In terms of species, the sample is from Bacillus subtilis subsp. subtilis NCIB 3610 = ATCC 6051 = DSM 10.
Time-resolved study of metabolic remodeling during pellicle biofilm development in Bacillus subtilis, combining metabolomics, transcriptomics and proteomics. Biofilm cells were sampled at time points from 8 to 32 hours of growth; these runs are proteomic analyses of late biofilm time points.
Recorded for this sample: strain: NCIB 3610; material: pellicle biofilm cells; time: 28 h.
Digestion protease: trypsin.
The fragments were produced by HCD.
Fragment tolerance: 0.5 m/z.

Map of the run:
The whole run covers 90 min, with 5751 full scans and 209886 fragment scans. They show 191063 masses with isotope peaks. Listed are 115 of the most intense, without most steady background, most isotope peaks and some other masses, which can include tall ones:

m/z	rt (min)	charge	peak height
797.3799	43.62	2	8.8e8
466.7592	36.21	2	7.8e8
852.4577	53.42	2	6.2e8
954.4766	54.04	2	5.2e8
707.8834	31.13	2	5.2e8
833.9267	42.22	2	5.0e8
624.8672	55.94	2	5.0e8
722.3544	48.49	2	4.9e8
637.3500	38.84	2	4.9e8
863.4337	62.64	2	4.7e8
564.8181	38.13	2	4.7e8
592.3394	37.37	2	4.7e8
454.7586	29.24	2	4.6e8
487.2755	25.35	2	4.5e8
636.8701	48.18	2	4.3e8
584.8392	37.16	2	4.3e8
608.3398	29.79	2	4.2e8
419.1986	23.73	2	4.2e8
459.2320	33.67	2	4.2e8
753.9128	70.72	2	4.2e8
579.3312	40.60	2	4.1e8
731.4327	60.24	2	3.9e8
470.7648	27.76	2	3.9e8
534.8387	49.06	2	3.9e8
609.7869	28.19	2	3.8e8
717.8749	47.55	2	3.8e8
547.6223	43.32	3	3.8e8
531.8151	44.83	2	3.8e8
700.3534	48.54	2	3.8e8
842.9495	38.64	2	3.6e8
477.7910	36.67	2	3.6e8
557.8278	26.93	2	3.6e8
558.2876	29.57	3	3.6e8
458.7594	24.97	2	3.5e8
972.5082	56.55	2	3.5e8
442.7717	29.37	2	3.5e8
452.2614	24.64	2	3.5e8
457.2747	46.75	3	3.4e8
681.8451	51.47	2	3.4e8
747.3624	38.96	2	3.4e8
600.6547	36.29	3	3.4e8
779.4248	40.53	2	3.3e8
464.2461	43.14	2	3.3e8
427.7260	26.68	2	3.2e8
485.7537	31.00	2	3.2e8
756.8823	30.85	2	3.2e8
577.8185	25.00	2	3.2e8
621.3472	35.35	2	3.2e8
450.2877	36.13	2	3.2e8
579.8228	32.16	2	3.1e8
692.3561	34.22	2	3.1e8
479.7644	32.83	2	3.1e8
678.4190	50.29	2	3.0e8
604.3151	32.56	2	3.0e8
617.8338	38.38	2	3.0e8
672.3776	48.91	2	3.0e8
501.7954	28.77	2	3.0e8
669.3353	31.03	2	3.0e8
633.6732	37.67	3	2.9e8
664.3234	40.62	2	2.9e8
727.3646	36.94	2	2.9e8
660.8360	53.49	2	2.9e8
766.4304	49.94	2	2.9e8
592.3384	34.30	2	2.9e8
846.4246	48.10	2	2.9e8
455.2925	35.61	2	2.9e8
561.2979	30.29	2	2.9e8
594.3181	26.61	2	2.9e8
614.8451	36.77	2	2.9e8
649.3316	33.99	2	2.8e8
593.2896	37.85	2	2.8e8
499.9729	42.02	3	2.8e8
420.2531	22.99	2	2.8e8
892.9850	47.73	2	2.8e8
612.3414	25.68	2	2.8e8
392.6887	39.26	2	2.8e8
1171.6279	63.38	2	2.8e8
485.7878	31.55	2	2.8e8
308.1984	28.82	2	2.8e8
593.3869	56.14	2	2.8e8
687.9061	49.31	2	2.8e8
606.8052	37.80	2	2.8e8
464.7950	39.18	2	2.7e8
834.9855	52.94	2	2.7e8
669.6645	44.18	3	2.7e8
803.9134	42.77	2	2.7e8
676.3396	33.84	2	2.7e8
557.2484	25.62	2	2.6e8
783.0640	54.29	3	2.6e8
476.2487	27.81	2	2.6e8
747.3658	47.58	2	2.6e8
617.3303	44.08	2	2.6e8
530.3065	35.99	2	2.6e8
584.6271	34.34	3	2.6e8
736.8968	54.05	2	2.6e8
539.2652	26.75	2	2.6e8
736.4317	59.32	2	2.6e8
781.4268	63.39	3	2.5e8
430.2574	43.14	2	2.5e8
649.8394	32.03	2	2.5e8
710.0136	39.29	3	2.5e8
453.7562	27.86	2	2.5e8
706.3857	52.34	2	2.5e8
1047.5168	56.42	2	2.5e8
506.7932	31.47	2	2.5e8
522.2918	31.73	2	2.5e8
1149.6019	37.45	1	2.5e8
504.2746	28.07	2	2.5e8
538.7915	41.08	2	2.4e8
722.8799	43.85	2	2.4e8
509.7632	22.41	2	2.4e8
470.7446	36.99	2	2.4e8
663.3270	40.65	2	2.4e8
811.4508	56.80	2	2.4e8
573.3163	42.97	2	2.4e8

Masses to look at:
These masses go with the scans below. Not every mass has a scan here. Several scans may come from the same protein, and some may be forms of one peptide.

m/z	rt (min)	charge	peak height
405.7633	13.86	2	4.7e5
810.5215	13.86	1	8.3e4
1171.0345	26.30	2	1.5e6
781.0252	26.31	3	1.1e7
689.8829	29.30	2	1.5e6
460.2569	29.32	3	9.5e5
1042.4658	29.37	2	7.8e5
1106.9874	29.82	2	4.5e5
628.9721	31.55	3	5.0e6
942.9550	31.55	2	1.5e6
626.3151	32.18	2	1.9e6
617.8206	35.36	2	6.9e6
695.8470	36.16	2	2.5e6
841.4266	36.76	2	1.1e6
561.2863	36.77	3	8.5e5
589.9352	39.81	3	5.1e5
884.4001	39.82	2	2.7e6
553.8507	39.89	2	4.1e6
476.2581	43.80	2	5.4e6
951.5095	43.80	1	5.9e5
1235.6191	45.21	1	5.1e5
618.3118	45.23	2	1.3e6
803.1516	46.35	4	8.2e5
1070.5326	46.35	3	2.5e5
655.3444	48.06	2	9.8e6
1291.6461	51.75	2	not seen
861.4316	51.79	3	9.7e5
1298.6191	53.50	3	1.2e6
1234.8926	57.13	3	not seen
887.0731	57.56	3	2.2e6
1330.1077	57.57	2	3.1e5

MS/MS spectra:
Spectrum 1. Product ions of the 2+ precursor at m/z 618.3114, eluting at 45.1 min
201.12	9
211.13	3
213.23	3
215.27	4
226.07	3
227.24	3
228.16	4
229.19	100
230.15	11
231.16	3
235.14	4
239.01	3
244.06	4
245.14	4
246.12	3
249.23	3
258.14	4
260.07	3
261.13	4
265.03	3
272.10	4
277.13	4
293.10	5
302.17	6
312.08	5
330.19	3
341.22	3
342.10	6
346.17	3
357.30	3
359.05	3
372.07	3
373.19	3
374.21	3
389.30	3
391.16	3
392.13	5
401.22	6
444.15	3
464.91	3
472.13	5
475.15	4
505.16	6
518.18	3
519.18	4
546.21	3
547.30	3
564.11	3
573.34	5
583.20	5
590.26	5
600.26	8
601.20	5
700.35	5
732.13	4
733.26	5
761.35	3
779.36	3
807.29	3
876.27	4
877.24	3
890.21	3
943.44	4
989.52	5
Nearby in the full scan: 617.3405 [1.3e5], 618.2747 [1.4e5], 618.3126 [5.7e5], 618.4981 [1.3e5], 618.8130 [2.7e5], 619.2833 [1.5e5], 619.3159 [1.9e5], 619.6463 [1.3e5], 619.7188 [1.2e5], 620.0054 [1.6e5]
Peptide: VTEAYEGGSLPL
Conf.: almost certain
From: Bacillopeptidase F (bpr, P16397)
Marked peaks: y2 = 229.19, y3 = 342.10, b2 = 201.12, b3 = 330.19, b4 = 401.22, b8 = 807.29, y2-H2O = 211.13, b3-H2O = 312.08, b5-H2O = 546.21, b10-H2O = 989.52, a3 = 302.17, a4 = 373.19

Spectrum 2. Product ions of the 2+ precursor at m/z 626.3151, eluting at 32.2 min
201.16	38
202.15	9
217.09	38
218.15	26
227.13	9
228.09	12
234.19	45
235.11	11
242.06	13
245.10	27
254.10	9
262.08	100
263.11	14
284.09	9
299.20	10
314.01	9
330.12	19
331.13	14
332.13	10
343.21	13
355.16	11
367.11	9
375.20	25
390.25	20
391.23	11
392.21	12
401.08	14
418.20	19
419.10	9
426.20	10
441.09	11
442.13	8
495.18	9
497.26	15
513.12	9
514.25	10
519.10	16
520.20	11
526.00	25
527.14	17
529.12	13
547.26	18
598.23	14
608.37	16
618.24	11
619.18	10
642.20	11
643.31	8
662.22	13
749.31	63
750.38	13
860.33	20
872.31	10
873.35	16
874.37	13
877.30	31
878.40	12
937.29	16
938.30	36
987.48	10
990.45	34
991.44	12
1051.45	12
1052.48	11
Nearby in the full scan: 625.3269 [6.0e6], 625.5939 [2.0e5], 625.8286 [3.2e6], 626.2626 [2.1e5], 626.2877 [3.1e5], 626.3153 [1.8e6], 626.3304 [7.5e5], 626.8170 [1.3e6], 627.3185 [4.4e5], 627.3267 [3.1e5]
Peptide: FNLQSDESIAK
Conf.: almost certain
From: Bacillopeptidase F (bpr, P16397)
Marked peaks: y2 = 218.15, y4 = 418.20, y5 = 547.26, y6 = 662.22, y7 = 749.31, y8 = 877.30, y9 = 990.45, b2 = 262.08, y8-NH3 = 860.33, b2-NH3 = 245.10, a2 = 234.19, b3 or y7²⁺ = 375.20, y7+i = 750.38, y8+i = 878.40, y9+i = 991.44

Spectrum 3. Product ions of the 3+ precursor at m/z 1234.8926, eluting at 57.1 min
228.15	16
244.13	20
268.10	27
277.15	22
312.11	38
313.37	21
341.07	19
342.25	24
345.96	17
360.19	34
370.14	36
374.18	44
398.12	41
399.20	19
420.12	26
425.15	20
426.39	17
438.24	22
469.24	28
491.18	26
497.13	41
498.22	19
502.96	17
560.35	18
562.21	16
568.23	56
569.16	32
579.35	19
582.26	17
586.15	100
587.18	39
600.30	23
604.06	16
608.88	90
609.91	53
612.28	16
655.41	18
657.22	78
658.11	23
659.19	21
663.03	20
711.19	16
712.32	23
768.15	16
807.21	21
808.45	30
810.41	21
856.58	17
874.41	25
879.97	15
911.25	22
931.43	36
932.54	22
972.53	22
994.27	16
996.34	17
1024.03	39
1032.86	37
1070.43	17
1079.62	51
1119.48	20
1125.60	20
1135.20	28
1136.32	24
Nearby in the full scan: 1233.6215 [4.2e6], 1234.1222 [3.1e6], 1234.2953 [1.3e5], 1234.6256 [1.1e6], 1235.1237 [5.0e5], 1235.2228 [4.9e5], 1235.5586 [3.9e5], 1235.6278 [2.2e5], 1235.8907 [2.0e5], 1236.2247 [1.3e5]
Peptide: (-17.03)-QDFETAPGGWVASGTNNNWEWGVPSTGPNTAASGEK
Conf.: highly likely
From: Bacillopeptidase F (bpr, P16397)
Marked peaks: y4 = 420.12, y5 = 491.18, y6 = 562.21, y9 = 874.41, y10 = 931.43, y12 = 1119.48, y12²⁺ = 560.35, y13²⁺ = 608.88, b3 = 374.18, b5 = 604.06, b6-H2O = 657.22, b5-H2O or b11²⁺ = 586.15, b6-H2O+i = 658.11, y10+i = 932.54

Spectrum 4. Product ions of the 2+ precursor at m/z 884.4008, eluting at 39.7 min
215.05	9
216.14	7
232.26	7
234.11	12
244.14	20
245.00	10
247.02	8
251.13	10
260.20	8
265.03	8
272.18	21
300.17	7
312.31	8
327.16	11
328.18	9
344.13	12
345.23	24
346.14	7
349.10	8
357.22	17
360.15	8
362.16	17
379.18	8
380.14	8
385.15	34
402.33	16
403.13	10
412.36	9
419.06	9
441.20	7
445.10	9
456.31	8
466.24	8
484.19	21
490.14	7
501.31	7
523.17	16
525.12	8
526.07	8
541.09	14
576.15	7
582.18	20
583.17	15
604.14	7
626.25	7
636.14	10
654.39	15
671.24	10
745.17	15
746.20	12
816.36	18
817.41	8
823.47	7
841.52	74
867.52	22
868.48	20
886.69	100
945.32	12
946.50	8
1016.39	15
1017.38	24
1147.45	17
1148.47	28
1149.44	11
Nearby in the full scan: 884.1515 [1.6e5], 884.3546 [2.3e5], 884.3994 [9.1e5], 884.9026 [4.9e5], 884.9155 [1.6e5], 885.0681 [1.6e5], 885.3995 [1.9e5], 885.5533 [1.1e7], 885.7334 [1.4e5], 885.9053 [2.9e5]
Peptide: AGDYTLMAEAYGYQSK
Conf.: almost certain
From: Bacillopeptidase F (bpr, P16397)
Marked peaks: y2 = 234.11, y3 = 362.16, y4 = 525.12, y5 = 582.18, y6 = 745.17, y7 = 816.36, y8 = 945.32, y9 = 1016.39, y10 = 1147.45, b3 = 244.14, b8 = 823.47, y3-H2O = 344.13, y3-NH3 = 345.23, b5-H2O = 490.14, a4 = 379.18, y7+i = 817.41, y8+i = 946.50

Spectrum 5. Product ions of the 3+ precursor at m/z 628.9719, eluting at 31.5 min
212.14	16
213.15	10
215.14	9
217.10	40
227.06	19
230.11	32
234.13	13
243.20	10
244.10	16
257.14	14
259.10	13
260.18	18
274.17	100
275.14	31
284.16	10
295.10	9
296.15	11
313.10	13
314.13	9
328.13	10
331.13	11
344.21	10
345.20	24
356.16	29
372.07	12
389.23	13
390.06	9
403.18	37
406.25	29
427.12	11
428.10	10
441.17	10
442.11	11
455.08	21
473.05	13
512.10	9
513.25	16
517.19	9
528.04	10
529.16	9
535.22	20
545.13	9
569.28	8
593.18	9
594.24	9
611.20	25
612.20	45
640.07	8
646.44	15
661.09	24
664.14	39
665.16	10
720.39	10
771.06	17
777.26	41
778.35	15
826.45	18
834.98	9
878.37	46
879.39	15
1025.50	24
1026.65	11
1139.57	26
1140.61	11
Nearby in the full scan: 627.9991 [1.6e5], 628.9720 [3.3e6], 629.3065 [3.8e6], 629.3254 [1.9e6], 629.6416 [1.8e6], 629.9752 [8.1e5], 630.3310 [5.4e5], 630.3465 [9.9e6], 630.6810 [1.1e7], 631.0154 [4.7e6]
Peptide: TDQTTQANFTLEEMKK
Conf.: almost certain
From: Bacillopeptidase F (bpr, P16397)
Marked peaks: y2 = 275.14, y3 = 406.25, y4 = 535.22, y5 = 664.14, y6 = 777.26, y7 = 878.37, y8 = 1025.50, y8²⁺ = 513.25, y9 = 1139.57, y12²⁺ = 720.39, y13²⁺ = 771.06, y14²⁺ = 834.98, b2 = 217.10, b3 = 345.20, b5²⁺ = 274.17, b11²⁺ = 611.20, y2-H2O = 257.14, y4-H2O = 517.19, y6²⁺ or y3-NH3 = 389.23, y5+i = 665.16, y6+i = 778.35, y7+i = 879.39, y8+i = 1026.65, y9+i = 1140.61

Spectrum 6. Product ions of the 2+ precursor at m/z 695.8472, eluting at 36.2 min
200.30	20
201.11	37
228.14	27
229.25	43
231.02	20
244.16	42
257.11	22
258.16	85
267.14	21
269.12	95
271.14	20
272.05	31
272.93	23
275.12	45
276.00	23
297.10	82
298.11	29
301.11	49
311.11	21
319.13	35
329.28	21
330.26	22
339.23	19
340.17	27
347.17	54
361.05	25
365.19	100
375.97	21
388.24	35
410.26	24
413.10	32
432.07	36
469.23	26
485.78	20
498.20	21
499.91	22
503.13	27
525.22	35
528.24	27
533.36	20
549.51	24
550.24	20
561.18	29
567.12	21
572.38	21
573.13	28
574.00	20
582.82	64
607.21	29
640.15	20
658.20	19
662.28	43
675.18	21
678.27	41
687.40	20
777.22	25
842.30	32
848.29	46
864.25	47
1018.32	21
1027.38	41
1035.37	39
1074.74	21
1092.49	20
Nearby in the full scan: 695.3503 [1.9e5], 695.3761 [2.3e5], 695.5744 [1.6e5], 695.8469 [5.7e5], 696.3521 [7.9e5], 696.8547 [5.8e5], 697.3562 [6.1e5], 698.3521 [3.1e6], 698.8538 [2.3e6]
Peptide: LDQGEWTEITAK
Conf.: almost certain
From: Bacillopeptidase F (bpr, P16397)
Marked peaks: y3 = 319.13, y4 = 432.07, y5 = 561.18, y6 = 662.28, y7 = 848.29, b5-H2O = 525.22, a2 = 201.11

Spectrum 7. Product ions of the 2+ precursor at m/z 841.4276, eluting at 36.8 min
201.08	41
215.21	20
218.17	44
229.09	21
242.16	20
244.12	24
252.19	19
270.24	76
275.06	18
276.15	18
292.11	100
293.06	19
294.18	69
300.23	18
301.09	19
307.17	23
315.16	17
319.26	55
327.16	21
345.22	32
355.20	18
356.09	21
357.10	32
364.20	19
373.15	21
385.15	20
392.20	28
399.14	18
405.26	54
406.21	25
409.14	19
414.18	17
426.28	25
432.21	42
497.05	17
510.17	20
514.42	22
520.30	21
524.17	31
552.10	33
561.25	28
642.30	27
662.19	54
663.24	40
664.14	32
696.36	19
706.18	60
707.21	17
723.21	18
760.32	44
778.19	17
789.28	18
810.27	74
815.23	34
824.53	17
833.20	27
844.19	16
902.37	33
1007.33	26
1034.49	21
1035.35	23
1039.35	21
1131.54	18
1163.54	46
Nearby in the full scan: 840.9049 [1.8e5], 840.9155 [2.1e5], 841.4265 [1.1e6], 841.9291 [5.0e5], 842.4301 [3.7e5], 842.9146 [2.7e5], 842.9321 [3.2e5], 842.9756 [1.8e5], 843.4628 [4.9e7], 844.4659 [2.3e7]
Against scan 6, the neutral mass is about 291.16 Da heavier. Recurring here: scan 6's y3, y4, y5 and y6.
Peptide: YKLDQGEWTEITAK
Conf.: almost certain
From: Bacillopeptidase F (bpr, P16397)
Marked peaks: y2 = 218.17, y3 = 319.26, y4 = 432.21, y5 = 561.25, y6 = 662.19, y9 = 1034.49, y13²⁺ = 760.32, b2 = 292.11, b3 = 405.26, b4 = 520.30, y3-H2O = 301.09, y4-H2O = 414.18, b2-NH3 = 275.06

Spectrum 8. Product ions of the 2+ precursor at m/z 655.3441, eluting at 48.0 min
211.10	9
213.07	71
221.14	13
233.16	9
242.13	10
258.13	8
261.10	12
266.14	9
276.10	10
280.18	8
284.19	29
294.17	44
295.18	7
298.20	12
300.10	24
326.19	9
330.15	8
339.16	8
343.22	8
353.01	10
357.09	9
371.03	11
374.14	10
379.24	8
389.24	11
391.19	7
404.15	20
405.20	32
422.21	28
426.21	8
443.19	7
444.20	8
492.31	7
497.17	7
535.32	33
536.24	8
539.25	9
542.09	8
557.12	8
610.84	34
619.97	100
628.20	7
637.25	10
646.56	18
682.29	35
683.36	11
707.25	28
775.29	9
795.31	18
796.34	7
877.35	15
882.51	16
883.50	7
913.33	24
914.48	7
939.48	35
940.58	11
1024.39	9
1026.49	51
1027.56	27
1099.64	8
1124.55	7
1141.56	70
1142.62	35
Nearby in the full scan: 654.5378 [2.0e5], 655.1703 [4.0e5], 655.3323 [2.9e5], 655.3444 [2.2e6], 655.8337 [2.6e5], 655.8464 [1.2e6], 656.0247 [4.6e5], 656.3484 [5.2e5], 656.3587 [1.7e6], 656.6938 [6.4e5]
Peptide: APDSGSLFLQFK
Conf.: almost certain
From: Bacillopeptidase F (bpr, P16397)
Marked peaks: y2 = 294.17, y3 = 422.21, y4 = 535.32, y5 = 682.29, y6 = 795.31, y7 = 882.51, y8 = 939.48, y9 = 1026.49, y10 = 1141.56, y11²⁺ = 619.97, b3 = 284.19, b4 = 371.03, b7 = 628.20, b8 = 775.29, y2-H2O = 276.10, y3-H2O = 404.15, y3-NH3 = 405.20, y10-NH3 = 1124.55, b3-H2O = 266.14, b6-H2O = 497.17, a4 = 343.22, precursor-H2O²⁺ = 646.56, y4+i = 536.24, y5+i = 683.36, y6+i = 796.34, y7+i = 883.50, y8+i = 940.58, y9+i = 1027.56, y10+i = 1142.62

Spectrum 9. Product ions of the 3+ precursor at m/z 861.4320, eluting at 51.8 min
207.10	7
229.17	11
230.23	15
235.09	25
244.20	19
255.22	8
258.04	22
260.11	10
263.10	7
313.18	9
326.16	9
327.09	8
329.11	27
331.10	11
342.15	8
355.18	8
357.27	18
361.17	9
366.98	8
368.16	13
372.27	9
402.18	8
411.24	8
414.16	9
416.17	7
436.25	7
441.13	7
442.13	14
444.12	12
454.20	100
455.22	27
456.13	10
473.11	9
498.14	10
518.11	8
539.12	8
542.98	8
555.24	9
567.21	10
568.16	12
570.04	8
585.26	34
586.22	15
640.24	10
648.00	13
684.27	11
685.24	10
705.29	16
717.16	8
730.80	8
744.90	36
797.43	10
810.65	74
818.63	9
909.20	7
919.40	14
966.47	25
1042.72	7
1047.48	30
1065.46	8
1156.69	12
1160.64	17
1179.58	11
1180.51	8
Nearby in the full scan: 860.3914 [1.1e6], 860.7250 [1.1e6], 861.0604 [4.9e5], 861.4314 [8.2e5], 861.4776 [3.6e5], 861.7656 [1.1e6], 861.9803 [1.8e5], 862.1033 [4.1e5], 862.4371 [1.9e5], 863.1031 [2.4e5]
Peptide: VYGTNLTGNYANSANMNLVMPPIK
Conf.: highly likely
From: Bacillopeptidase F (bpr, P16397)
Marked peaks: y2 = 260.11, y3 = 357.27, y4 = 454.20, y5 = 585.26, y6 = 684.27, y7 = 797.43, y9 = 1042.72, y10 = 1156.69, y22²⁺ = 1160.64, b2 = 263.10, y4-H2O = 436.25, y5-H2O = 567.21, y5-NH3 = 568.16, b5-NH3 = 518.11, a2 = 235.09, y4+i = 455.22, y5+i = 586.22

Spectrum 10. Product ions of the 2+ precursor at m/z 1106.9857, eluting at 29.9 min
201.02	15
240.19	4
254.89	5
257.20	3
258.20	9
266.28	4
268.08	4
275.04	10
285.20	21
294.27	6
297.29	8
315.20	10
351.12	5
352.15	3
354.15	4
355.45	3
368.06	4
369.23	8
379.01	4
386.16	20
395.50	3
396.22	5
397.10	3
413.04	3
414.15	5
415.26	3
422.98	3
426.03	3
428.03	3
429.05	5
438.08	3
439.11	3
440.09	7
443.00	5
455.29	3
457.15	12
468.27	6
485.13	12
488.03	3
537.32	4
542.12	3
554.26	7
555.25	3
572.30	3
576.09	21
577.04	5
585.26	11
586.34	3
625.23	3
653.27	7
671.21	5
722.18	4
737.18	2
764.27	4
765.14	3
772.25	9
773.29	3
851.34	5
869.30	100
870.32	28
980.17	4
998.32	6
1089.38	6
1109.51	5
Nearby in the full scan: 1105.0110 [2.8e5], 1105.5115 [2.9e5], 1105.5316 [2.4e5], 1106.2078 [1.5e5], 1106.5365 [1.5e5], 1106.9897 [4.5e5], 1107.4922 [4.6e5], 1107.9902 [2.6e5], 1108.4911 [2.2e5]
Peptide: AEGQVSVEGDDQEPPVYQHE
Conf.: almost certain
From: Bacillopeptidase F (bpr, P16397)
Marked peaks: y2 = 285.20, y3 = 413.04, y4 = 576.09, y6 = 772.25, y7 = 869.30, y8 = 998.32, b2 = 201.02, b3 = 258.20, b4 = 386.16, b5 = 485.13, b6 = 572.30, b7 = 671.21, y7-H2O = 851.34, b4-H2O = 368.06, b6-H2O = 554.26, b7-H2O = 653.27, a5 = 457.15, y4+i = 577.04, y6+i = 773.29, y7+i = 870.32

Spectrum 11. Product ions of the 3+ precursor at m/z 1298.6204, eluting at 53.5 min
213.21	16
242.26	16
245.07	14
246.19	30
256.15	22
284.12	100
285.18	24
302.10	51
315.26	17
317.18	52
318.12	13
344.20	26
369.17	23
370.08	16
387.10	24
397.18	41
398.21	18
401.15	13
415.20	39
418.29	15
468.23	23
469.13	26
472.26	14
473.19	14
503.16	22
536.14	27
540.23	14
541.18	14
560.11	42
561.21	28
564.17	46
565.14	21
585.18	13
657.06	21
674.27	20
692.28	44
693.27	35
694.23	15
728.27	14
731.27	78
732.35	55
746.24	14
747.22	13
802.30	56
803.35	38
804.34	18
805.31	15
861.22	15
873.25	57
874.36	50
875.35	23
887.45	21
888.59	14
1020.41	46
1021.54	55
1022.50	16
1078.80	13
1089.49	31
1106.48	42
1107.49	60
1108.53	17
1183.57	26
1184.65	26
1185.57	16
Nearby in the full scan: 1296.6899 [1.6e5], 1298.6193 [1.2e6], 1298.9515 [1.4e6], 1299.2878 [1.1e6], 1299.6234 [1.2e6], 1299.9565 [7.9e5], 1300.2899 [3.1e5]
Peptide: ETALKPFVGYPGEIAYDDGTAENANSYFAAGNGWAVK
Conf.: highly likely
From: Bacillopeptidase F (bpr, P16397)
Marked peaks: y2 = 246.19, y3 = 317.18, y4 = 503.16, y5 = 560.11, y6 = 674.27, y7 = 731.27, y8 = 802.30, y9 = 873.25, y10 = 1020.41, y11 = 1183.57, y14²⁺ = 728.27, b3 = 302.10, b4 = 415.20, b9²⁺ = 472.26, b10 = 1106.48, b3-H2O = 284.12, b4-H2O = 397.18, a4 = 387.10, b21-H2O²⁺ or b10-NH3 = 1089.49

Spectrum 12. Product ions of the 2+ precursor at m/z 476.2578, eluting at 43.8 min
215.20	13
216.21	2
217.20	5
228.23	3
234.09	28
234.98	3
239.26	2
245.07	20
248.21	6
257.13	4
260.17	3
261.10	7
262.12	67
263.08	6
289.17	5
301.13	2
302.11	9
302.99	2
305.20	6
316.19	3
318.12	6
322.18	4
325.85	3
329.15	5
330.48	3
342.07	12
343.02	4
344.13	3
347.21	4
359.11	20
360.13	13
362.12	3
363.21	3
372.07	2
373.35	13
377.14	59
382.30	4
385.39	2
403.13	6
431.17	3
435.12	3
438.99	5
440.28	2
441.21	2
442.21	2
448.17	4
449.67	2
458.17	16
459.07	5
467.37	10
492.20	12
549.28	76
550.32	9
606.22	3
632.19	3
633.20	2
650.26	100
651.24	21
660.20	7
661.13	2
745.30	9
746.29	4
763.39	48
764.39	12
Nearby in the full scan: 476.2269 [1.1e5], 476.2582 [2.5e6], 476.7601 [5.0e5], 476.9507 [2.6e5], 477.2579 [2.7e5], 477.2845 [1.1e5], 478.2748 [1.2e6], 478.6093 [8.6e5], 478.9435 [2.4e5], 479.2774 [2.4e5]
Peptide: GMLTGGLFR
Conf.: almost certain
From: Bacillopeptidase F (bpr, P16397)
Marked peaks: y2 = 322.18, y3 = 435.12, y4 = 492.20, y5 = 549.28, y6 = 650.26, y7 = 763.39, b3 = 302.11, b4 = 403.13, y7-H2O = 745.30, y7-H2O²⁺ = 373.35, b5-H2O = 442.21, precursor-H2O²⁺ = 467.37, y5+i = 550.32, y6+i = 651.24, y7+i = 764.39

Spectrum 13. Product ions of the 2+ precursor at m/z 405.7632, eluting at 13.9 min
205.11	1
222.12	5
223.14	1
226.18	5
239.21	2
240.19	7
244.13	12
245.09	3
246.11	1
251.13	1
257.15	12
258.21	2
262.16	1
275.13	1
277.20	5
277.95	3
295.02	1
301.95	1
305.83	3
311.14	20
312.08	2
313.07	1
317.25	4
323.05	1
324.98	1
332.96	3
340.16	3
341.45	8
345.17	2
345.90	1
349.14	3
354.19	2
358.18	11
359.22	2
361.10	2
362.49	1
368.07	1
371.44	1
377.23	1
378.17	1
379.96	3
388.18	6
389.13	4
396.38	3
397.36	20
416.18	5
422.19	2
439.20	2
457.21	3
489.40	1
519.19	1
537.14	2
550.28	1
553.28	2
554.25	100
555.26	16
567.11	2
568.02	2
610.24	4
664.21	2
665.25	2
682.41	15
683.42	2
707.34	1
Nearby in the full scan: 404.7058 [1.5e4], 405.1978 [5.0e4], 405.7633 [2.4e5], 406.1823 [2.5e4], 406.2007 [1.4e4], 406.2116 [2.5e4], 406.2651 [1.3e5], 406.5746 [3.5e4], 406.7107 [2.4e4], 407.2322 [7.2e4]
Peptide: KKPVNPK
Conf.: almost certain
From: Bacillopeptidase F (bpr, P16397)
Marked peaks: y2 = 244.13, y3 = 358.18, y4 = 457.21, y5 = 554.25, y6 = 682.41, b2 = 257.15, b3 = 354.19, y2-H2O = 226.18, y3-H2O = 340.16, b2-NH3 = 240.19, y3+i = 359.22, y5+i = 555.26, y6+i = 683.42

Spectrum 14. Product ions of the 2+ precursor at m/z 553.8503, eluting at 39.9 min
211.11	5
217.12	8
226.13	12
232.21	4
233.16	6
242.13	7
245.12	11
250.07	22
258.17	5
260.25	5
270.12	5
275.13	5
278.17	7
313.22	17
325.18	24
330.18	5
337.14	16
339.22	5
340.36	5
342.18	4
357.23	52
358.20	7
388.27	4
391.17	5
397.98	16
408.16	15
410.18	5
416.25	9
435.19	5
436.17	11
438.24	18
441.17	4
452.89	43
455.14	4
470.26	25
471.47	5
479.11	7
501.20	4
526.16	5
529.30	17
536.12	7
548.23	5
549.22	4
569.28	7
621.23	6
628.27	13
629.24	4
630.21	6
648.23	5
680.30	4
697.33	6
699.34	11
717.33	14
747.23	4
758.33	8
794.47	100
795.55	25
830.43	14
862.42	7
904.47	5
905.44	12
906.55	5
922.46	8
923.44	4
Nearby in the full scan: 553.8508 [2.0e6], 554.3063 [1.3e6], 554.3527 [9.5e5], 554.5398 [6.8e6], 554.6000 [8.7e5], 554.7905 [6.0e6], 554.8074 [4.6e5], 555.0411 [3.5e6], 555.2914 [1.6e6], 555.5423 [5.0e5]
Peptide: AIQPQVLPLK
Conf.: almost certain
From: Bacillopeptidase F (bpr, P16397)
Marked peaks: y2 = 260.25, y3 = 357.23, y4 = 470.26, y5 = 569.28, y6 = 697.33, y7 = 794.47, y7²⁺ = 397.98, y8 = 922.46, b3 = 313.22, b4 = 410.18, y2-H2O = 242.13, y3-H2O = 339.22, y8-NH3 = 905.44, b8-NH3 = 830.43, y3+i = 358.20, y7+i = 795.55, y8-NH3+i = 906.55, y8+i = 923.44

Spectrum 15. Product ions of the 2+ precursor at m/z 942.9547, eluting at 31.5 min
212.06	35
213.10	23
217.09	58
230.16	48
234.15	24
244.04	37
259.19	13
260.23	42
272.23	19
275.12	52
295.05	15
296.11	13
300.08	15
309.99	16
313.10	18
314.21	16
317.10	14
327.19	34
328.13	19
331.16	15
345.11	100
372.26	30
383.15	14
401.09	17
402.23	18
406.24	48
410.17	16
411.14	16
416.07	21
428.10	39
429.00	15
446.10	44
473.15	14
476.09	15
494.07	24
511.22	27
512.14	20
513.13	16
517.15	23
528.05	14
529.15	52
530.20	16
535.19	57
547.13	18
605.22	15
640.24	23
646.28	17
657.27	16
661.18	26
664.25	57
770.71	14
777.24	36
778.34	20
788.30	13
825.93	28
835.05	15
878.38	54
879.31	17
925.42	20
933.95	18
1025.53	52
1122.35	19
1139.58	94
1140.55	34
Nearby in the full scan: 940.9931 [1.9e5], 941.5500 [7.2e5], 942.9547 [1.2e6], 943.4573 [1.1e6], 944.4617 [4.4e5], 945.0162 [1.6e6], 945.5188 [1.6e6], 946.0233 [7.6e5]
The same neutral mass as scan 5, at another charge and at about the same time. The peaks in common include that scan's y3, y4, y5, y6, y7, y8, y9 and y14²⁺.
Peptide: TDQTTQANFTLEEMKK
Conf.: almost certain
From: Bacillopeptidase F (bpr, P16397)
Marked peaks: y2 = 275.12, y3 = 406.24, y4 = 535.19, y5 = 664.25, y6 = 777.24, y7 = 878.38, y8 = 1025.53, y9 = 1139.58, y14²⁺ = 835.05, b2 = 217.09, b3 = 345.11, b4 = 446.10, b5 = 547.13, y5-H2O = 646.28, b4-H2O = 428.10, b5-H2O = 529.15, b6-H2O = 657.27, a3 = 317.10, precursor-H2O²⁺ = 933.95, y6+i = 778.34, y7+i = 879.31, y9+i = 1140.55

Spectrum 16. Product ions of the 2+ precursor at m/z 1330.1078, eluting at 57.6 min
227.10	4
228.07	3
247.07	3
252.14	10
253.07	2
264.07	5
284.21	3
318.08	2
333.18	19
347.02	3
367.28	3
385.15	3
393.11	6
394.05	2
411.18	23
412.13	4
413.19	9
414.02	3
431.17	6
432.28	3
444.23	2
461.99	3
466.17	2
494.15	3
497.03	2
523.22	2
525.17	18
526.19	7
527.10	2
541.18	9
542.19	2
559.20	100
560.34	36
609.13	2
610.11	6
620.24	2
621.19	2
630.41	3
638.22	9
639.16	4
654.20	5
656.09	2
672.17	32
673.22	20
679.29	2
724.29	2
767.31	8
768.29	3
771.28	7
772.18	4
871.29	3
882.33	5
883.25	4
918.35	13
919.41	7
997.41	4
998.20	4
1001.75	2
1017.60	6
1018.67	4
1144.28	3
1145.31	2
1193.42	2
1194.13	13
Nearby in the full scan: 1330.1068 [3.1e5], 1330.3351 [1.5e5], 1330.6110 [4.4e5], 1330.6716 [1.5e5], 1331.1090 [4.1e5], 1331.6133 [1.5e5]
Peptide: SWHNLEDDFDYGYVFVLPEGEK
Conf.: almost certain
From: Bacillopeptidase F (bpr, P16397)
Marked peaks: y3 = 333.18, y5 = 559.20, y6 = 672.17, y7 = 771.28, y8 = 918.35, y9 = 1017.60, b3 = 411.18, b4 = 525.17, b5 = 638.22, b6 = 767.31, b7 = 882.33, b8 = 997.41, b9 = 1144.28, y4-H2O = 444.23, y5-H2O = 541.18, y6-H2O = 654.20, b3-H2O = 393.11, b5-H2O = 620.24, b5-NH3 = 621.19, b3+i = 412.13, b4+i = 526.19, y5+i = 560.34, b5+i = 639.16, b6+i = 768.29, y7+i = 772.18, b7+i = 883.25, y8+i = 919.41, y9+i = 1018.67, b9+i = 1145.31

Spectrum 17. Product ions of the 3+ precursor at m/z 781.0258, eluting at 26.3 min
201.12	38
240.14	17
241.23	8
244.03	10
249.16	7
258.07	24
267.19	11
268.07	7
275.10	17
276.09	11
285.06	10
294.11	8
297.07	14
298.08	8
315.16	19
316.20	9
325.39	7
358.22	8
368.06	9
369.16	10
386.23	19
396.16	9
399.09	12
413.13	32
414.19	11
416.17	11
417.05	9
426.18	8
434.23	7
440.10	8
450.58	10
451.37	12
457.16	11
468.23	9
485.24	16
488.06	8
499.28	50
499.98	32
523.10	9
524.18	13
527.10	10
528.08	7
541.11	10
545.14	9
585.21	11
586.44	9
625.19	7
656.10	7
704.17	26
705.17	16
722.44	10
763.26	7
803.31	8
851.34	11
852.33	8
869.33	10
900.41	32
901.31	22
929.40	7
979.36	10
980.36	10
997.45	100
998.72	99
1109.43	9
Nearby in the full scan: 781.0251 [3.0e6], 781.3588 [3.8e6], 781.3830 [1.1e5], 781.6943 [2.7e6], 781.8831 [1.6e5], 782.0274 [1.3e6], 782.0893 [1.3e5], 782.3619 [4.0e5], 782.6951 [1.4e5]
Compared with scan 10, the neutral mass is about 128.10 Da heavier. Recurring here: that scan's b2, b3, b4 and b5. Shifted by that mass: that scan's y2 to 413.13 (y3 here), y3 to 541.11 (y4 here), y4 to 704.17 (y5 here), y6 to 900.41 (y7 here), y7 to 997.45 (y8 here).
Peptide: AEGQVSVEGDDQEPPVYQHEK
Conf.: almost certain
From: Bacillopeptidase F (bpr, P16397)
Marked peaks: y2 = 276.09, y3 = 413.13, y4 = 541.11, y5 = 704.17, y6 = 803.31, y7 = 900.41, y8 = 997.45, y8²⁺ = 499.28, y16²⁺ = 929.40, b2 = 201.12, b3 = 258.07, b4 = 386.23, b5 = 485.24, y3-NH3 = 396.16, y4-NH3 = 524.18, b3-H2O = 240.14, b4-H2O = 368.06, a5 or y11³⁺ = 457.16, y3+i = 414.19, y7+i = 901.31

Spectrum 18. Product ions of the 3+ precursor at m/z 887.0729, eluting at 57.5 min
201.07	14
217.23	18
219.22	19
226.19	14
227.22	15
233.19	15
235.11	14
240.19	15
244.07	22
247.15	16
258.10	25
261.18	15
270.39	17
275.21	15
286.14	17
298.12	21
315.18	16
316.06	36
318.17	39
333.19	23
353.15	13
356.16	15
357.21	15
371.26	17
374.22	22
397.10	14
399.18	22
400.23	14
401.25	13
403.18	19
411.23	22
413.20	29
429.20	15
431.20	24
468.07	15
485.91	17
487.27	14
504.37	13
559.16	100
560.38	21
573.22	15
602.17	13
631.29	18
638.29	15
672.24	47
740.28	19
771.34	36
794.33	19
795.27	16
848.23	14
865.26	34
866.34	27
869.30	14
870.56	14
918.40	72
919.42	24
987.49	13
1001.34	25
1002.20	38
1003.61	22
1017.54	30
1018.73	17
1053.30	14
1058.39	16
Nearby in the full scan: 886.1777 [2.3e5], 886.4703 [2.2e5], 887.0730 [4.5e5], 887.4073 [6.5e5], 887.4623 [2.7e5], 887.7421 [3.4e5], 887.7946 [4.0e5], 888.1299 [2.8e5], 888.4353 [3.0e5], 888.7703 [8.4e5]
The same neutral mass as scan 16, in a different charge state and at about the same time. The peaks in common include that scan's b5, y3, y5, y6, y7, y8 and y9.
Peptide: SWHNLEDDFDYGYVFVLPEGEK
Conf.: highly likely
From: Bacillopeptidase F (bpr, P16397)
Marked peaks: y3 = 333.19, y5 = 559.16, y6 = 672.24, y7 = 771.34, y8 = 918.40, y9 = 1017.54, b5 = 638.29, b12²⁺ = 740.28, y2-H2O = 258.10, y3-NH3 = 316.06, b7-NH3 = 865.26, y8+i = 919.42, y9+i = 1018.73

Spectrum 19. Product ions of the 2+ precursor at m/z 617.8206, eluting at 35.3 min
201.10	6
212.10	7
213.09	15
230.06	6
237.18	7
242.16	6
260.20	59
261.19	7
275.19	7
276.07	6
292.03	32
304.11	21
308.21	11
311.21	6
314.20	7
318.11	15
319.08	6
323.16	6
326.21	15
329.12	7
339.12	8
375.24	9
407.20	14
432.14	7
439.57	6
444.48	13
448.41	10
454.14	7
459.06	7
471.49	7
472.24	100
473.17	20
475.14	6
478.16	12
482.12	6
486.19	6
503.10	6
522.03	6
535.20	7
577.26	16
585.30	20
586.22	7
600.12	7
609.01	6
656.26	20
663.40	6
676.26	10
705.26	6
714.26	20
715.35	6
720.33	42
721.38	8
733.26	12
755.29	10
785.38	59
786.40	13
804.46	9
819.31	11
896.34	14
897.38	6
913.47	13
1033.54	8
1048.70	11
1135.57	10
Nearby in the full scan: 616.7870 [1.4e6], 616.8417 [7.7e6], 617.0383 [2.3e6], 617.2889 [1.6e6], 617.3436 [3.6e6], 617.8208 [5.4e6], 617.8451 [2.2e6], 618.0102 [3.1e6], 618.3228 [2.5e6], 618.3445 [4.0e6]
Peptide: GTYQAEIPDIK
Conf.: almost certain
From: Bacillopeptidase F (bpr, P16397)
Marked peaks: y2 = 260.20, y3 = 375.24, y4 = 472.24, y5 = 585.30, y6 = 714.26, y7 = 785.38, y8 = 913.47, y2-H2O = 242.16, y4-H2O = 454.14, y8-NH3 = 896.34, y8-H2O²⁺ = 448.41, b3-H2O = 304.11, b4-H2O = 432.14, b5-H2O = 503.10, y4+i = 473.17, y5+i = 586.22, y6+i = 715.35, y7+i = 786.40, y8-NH3+i = 897.38

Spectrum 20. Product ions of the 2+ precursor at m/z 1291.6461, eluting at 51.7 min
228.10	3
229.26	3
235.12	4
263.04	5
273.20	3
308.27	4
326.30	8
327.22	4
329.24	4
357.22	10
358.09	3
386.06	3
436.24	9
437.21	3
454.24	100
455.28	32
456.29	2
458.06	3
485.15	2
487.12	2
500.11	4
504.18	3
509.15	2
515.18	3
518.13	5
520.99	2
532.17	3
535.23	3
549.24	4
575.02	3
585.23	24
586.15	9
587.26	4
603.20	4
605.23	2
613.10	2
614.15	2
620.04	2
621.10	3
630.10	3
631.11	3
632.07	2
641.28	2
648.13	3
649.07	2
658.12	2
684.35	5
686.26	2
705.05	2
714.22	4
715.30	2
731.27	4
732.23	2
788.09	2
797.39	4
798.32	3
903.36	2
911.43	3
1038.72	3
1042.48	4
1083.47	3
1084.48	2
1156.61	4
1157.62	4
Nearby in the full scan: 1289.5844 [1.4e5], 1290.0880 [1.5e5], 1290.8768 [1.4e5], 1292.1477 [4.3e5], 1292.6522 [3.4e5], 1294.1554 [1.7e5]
The same neutral mass as scan 9, at another charge and at about the same time. Shared peaks include scan 9's b2, y3, y4, y5, y6, y7, y9 and y10.
Peptide: VYGTNLTGNYANSANMNLVMPPIK
Conf.: almost certain
From: Bacillopeptidase F (bpr, P16397)
Marked peaks: y3 = 357.22, y4 = 454.24, y5 = 585.23, y6 = 684.35, y7 = 797.39, y8 = 911.43, y9 = 1042.48, y10 = 1156.61, b2 = 263.04, b5 = 535.23, b10 = 1083.47, y4-H2O = 436.24, b5-NH3 = 518.13, b7-H2O = 731.27, b9-NH3 = 903.36, a2 = 235.12, y3+i = 358.09, y4+i = 455.28, y5+i = 586.15, y7+i = 798.32, b10+i = 1084.48

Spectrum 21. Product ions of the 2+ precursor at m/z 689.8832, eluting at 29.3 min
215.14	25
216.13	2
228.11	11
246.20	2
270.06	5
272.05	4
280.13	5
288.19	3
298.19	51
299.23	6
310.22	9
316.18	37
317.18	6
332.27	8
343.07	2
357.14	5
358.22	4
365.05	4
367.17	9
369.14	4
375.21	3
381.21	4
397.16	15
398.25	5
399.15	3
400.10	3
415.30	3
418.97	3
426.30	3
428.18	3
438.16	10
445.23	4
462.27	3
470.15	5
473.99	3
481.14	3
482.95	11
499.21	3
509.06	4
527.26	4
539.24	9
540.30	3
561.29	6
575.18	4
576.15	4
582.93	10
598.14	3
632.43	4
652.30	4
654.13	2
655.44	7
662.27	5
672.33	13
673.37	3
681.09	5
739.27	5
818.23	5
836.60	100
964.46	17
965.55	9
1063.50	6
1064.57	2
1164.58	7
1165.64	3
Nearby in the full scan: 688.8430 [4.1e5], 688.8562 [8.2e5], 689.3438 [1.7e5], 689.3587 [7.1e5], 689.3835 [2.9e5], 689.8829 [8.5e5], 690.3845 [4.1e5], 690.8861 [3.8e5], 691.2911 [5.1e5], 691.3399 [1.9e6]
Peptide: DVTVKPSITAGYK
Conf.: almost certain
From: Bacillopeptidase F (bpr, P16397)
Marked peaks: y2 = 310.22, y3 = 367.17, y4 = 438.16, y5 = 539.24, y6 = 652.30, y7 = 739.27, y8 = 836.60, y9 = 964.46, y9²⁺ = 482.95, y10 = 1063.50, y11 = 1164.58, y11²⁺ = 582.93, b2 = 215.14, b3 = 316.18, b4 = 415.30, b3-H2O = 298.19, b4-H2O = 397.16, a3 = 288.19, b4-H2O+i = 398.25, y5+i = 540.30, y9+i = 965.55, y10+i = 1064.57, y11+i = 1165.64

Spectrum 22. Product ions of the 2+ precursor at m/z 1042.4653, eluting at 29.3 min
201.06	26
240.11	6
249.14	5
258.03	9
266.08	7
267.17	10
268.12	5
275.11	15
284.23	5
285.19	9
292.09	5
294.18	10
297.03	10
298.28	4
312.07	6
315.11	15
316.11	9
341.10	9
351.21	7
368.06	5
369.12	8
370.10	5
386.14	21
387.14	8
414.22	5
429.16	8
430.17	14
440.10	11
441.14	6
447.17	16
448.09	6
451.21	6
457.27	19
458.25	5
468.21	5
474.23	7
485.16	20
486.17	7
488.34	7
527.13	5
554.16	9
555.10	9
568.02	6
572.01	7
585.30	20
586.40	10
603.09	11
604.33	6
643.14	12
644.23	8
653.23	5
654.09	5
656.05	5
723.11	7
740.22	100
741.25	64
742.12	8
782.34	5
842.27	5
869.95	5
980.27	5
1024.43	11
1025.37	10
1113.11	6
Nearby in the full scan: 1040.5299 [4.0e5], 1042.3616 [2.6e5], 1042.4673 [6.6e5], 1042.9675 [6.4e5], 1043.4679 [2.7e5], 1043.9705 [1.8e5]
Relative to scan 10, the neutral mass is about 129.04 Da lighter. Recurring here: scan 10's b2, b3, b4 and b5. Moved by the same mass: that scan's y4 to 447.17 (y3 here), y7 to 740.22 (y6 here).
Peptide: AEGQVSVEGDDQEPPVYQH
Conf.: almost certain
From: Bacillopeptidase F (bpr, P16397)
Marked peaks: y3 = 447.17, y6 = 740.22, b2 = 201.06, b3 = 258.03, b4 = 386.14, b5 = 485.16, y2-H2O = 266.08, y3-H2O = 429.16, y3-NH3 = 430.17, b3-H2O = 240.11, b4-H2O = 368.06, b4-NH3 = 369.12, b5-NH3 = 468.21, b6-H2O = 554.16, b7-H2O = 653.23, b8-H2O = 782.34, a5 = 457.27, y3+i = 448.09, b5+i = 486.17

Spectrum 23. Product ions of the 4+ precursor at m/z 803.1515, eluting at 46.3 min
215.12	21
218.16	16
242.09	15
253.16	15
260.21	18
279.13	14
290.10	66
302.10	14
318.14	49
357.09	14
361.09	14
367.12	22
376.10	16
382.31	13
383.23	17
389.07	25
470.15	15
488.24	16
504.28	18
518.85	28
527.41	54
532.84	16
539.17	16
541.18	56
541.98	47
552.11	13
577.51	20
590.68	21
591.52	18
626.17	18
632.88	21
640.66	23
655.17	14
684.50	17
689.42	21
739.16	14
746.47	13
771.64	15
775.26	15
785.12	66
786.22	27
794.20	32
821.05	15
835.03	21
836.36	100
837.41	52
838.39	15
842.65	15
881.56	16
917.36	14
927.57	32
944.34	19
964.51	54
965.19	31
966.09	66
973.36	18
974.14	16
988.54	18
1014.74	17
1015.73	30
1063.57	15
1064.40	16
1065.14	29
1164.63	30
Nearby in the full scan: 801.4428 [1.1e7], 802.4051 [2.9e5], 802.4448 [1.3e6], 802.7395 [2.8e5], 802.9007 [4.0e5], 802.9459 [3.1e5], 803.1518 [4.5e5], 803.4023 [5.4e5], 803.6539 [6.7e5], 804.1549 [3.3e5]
Peptide: WMIHDFGGHVVSSDVYDVTVKPSITAGYK at M+1
Conf.: almost certain
From: Bacillopeptidase F (bpr, P16397)
Marked peaks: y3 = 367.12, y5 = 539.17, y8 = 836.36, y9 = 964.51, y10 = 1063.57, y11 = 1164.63, y14²⁺ = 771.64, y15²⁺ = 821.05, b2 = 318.14, b8 = 944.34, b9²⁺ = 541.18, b10²⁺ = 590.68, b14²⁺ = 785.12, b17²⁺ = 973.36, a2 = 290.10, y8+i = 837.41

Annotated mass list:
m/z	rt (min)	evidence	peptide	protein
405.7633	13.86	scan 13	KKPVNPK	bpr
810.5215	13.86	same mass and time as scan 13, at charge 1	KKPVNPK	bpr
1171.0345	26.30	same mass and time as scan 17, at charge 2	AEGQVSVEGDDQEPPVYQHEK	bpr
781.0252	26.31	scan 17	AEGQVSVEGDDQEPPVYQHEK	bpr
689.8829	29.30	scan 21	DVTVKPSITAGYK	bpr
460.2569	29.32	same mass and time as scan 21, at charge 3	DVTVKPSITAGYK	bpr
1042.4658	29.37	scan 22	AEGQVSVEGDDQEPPVYQH	bpr
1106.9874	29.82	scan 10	AEGQVSVEGDDQEPPVYQHE	bpr
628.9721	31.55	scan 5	TDQTTQANFTLEEMKK	bpr
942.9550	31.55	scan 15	TDQTTQANFTLEEMKK	bpr
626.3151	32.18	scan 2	FNLQSDESIAK	bpr
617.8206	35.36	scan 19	GTYQAEIPDIK	bpr
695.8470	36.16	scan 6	LDQGEWTEITAK	bpr
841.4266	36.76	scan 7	YKLDQGEWTEITAK	bpr
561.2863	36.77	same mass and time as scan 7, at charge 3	YKLDQGEWTEITAK	bpr
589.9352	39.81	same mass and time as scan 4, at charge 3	AGDYTLMAEAYGYQSK	bpr
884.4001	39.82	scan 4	AGDYTLMAEAYGYQSK	bpr
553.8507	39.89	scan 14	AIQPQVLPLK	bpr
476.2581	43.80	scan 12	GMLTGGLFR	bpr
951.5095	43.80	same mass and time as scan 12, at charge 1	GMLTGGLFR	bpr
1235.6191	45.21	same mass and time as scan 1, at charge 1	VTEAYEGGSLPL	bpr
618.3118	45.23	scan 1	VTEAYEGGSLPL	bpr
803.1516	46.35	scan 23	WMIHDFGGHVVSSDVYDVTVKPSITAGYK at M+1	bpr
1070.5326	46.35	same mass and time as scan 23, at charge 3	WMIHDFGGHVVSSDVYDVTVKPSITAGYK at M+1	bpr
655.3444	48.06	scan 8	APDSGSLFLQFK	bpr
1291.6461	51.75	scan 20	VYGTNLTGNYANSANMNLVMPPIK	bpr
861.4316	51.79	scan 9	VYGTNLTGNYANSANMNLVMPPIK	bpr
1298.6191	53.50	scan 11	ETALKPFVGYPGEIAYDDGTAENANSYFAAGNGWAVK	bpr
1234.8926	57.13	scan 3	(-17.03)-QDFETAPGGWVASGTNNNWEWGVPSTGPNTAASGEK	bpr
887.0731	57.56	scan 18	SWHNLEDDFDYGYVFVLPEGEK	bpr
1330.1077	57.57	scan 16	SWHNLEDDFDYGYVFVLPEGEK	bpr

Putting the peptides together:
- Scans 1, 2, 3, 4, 5, 6, 7, 8, 9, 10, 11, 12, 13, 14, 15, 16, 17, 18, 19, 20, 21, 22 and 23: 20 peptides of Bacillopeptidase F (bpr, P16397). These scans cover residues 522-554, 571-584, 593-603, 611-733, 767-777, 812-818, 834-843, 870-885, 893-908, 982-1018 and 1028-1036 of its 1433 residues.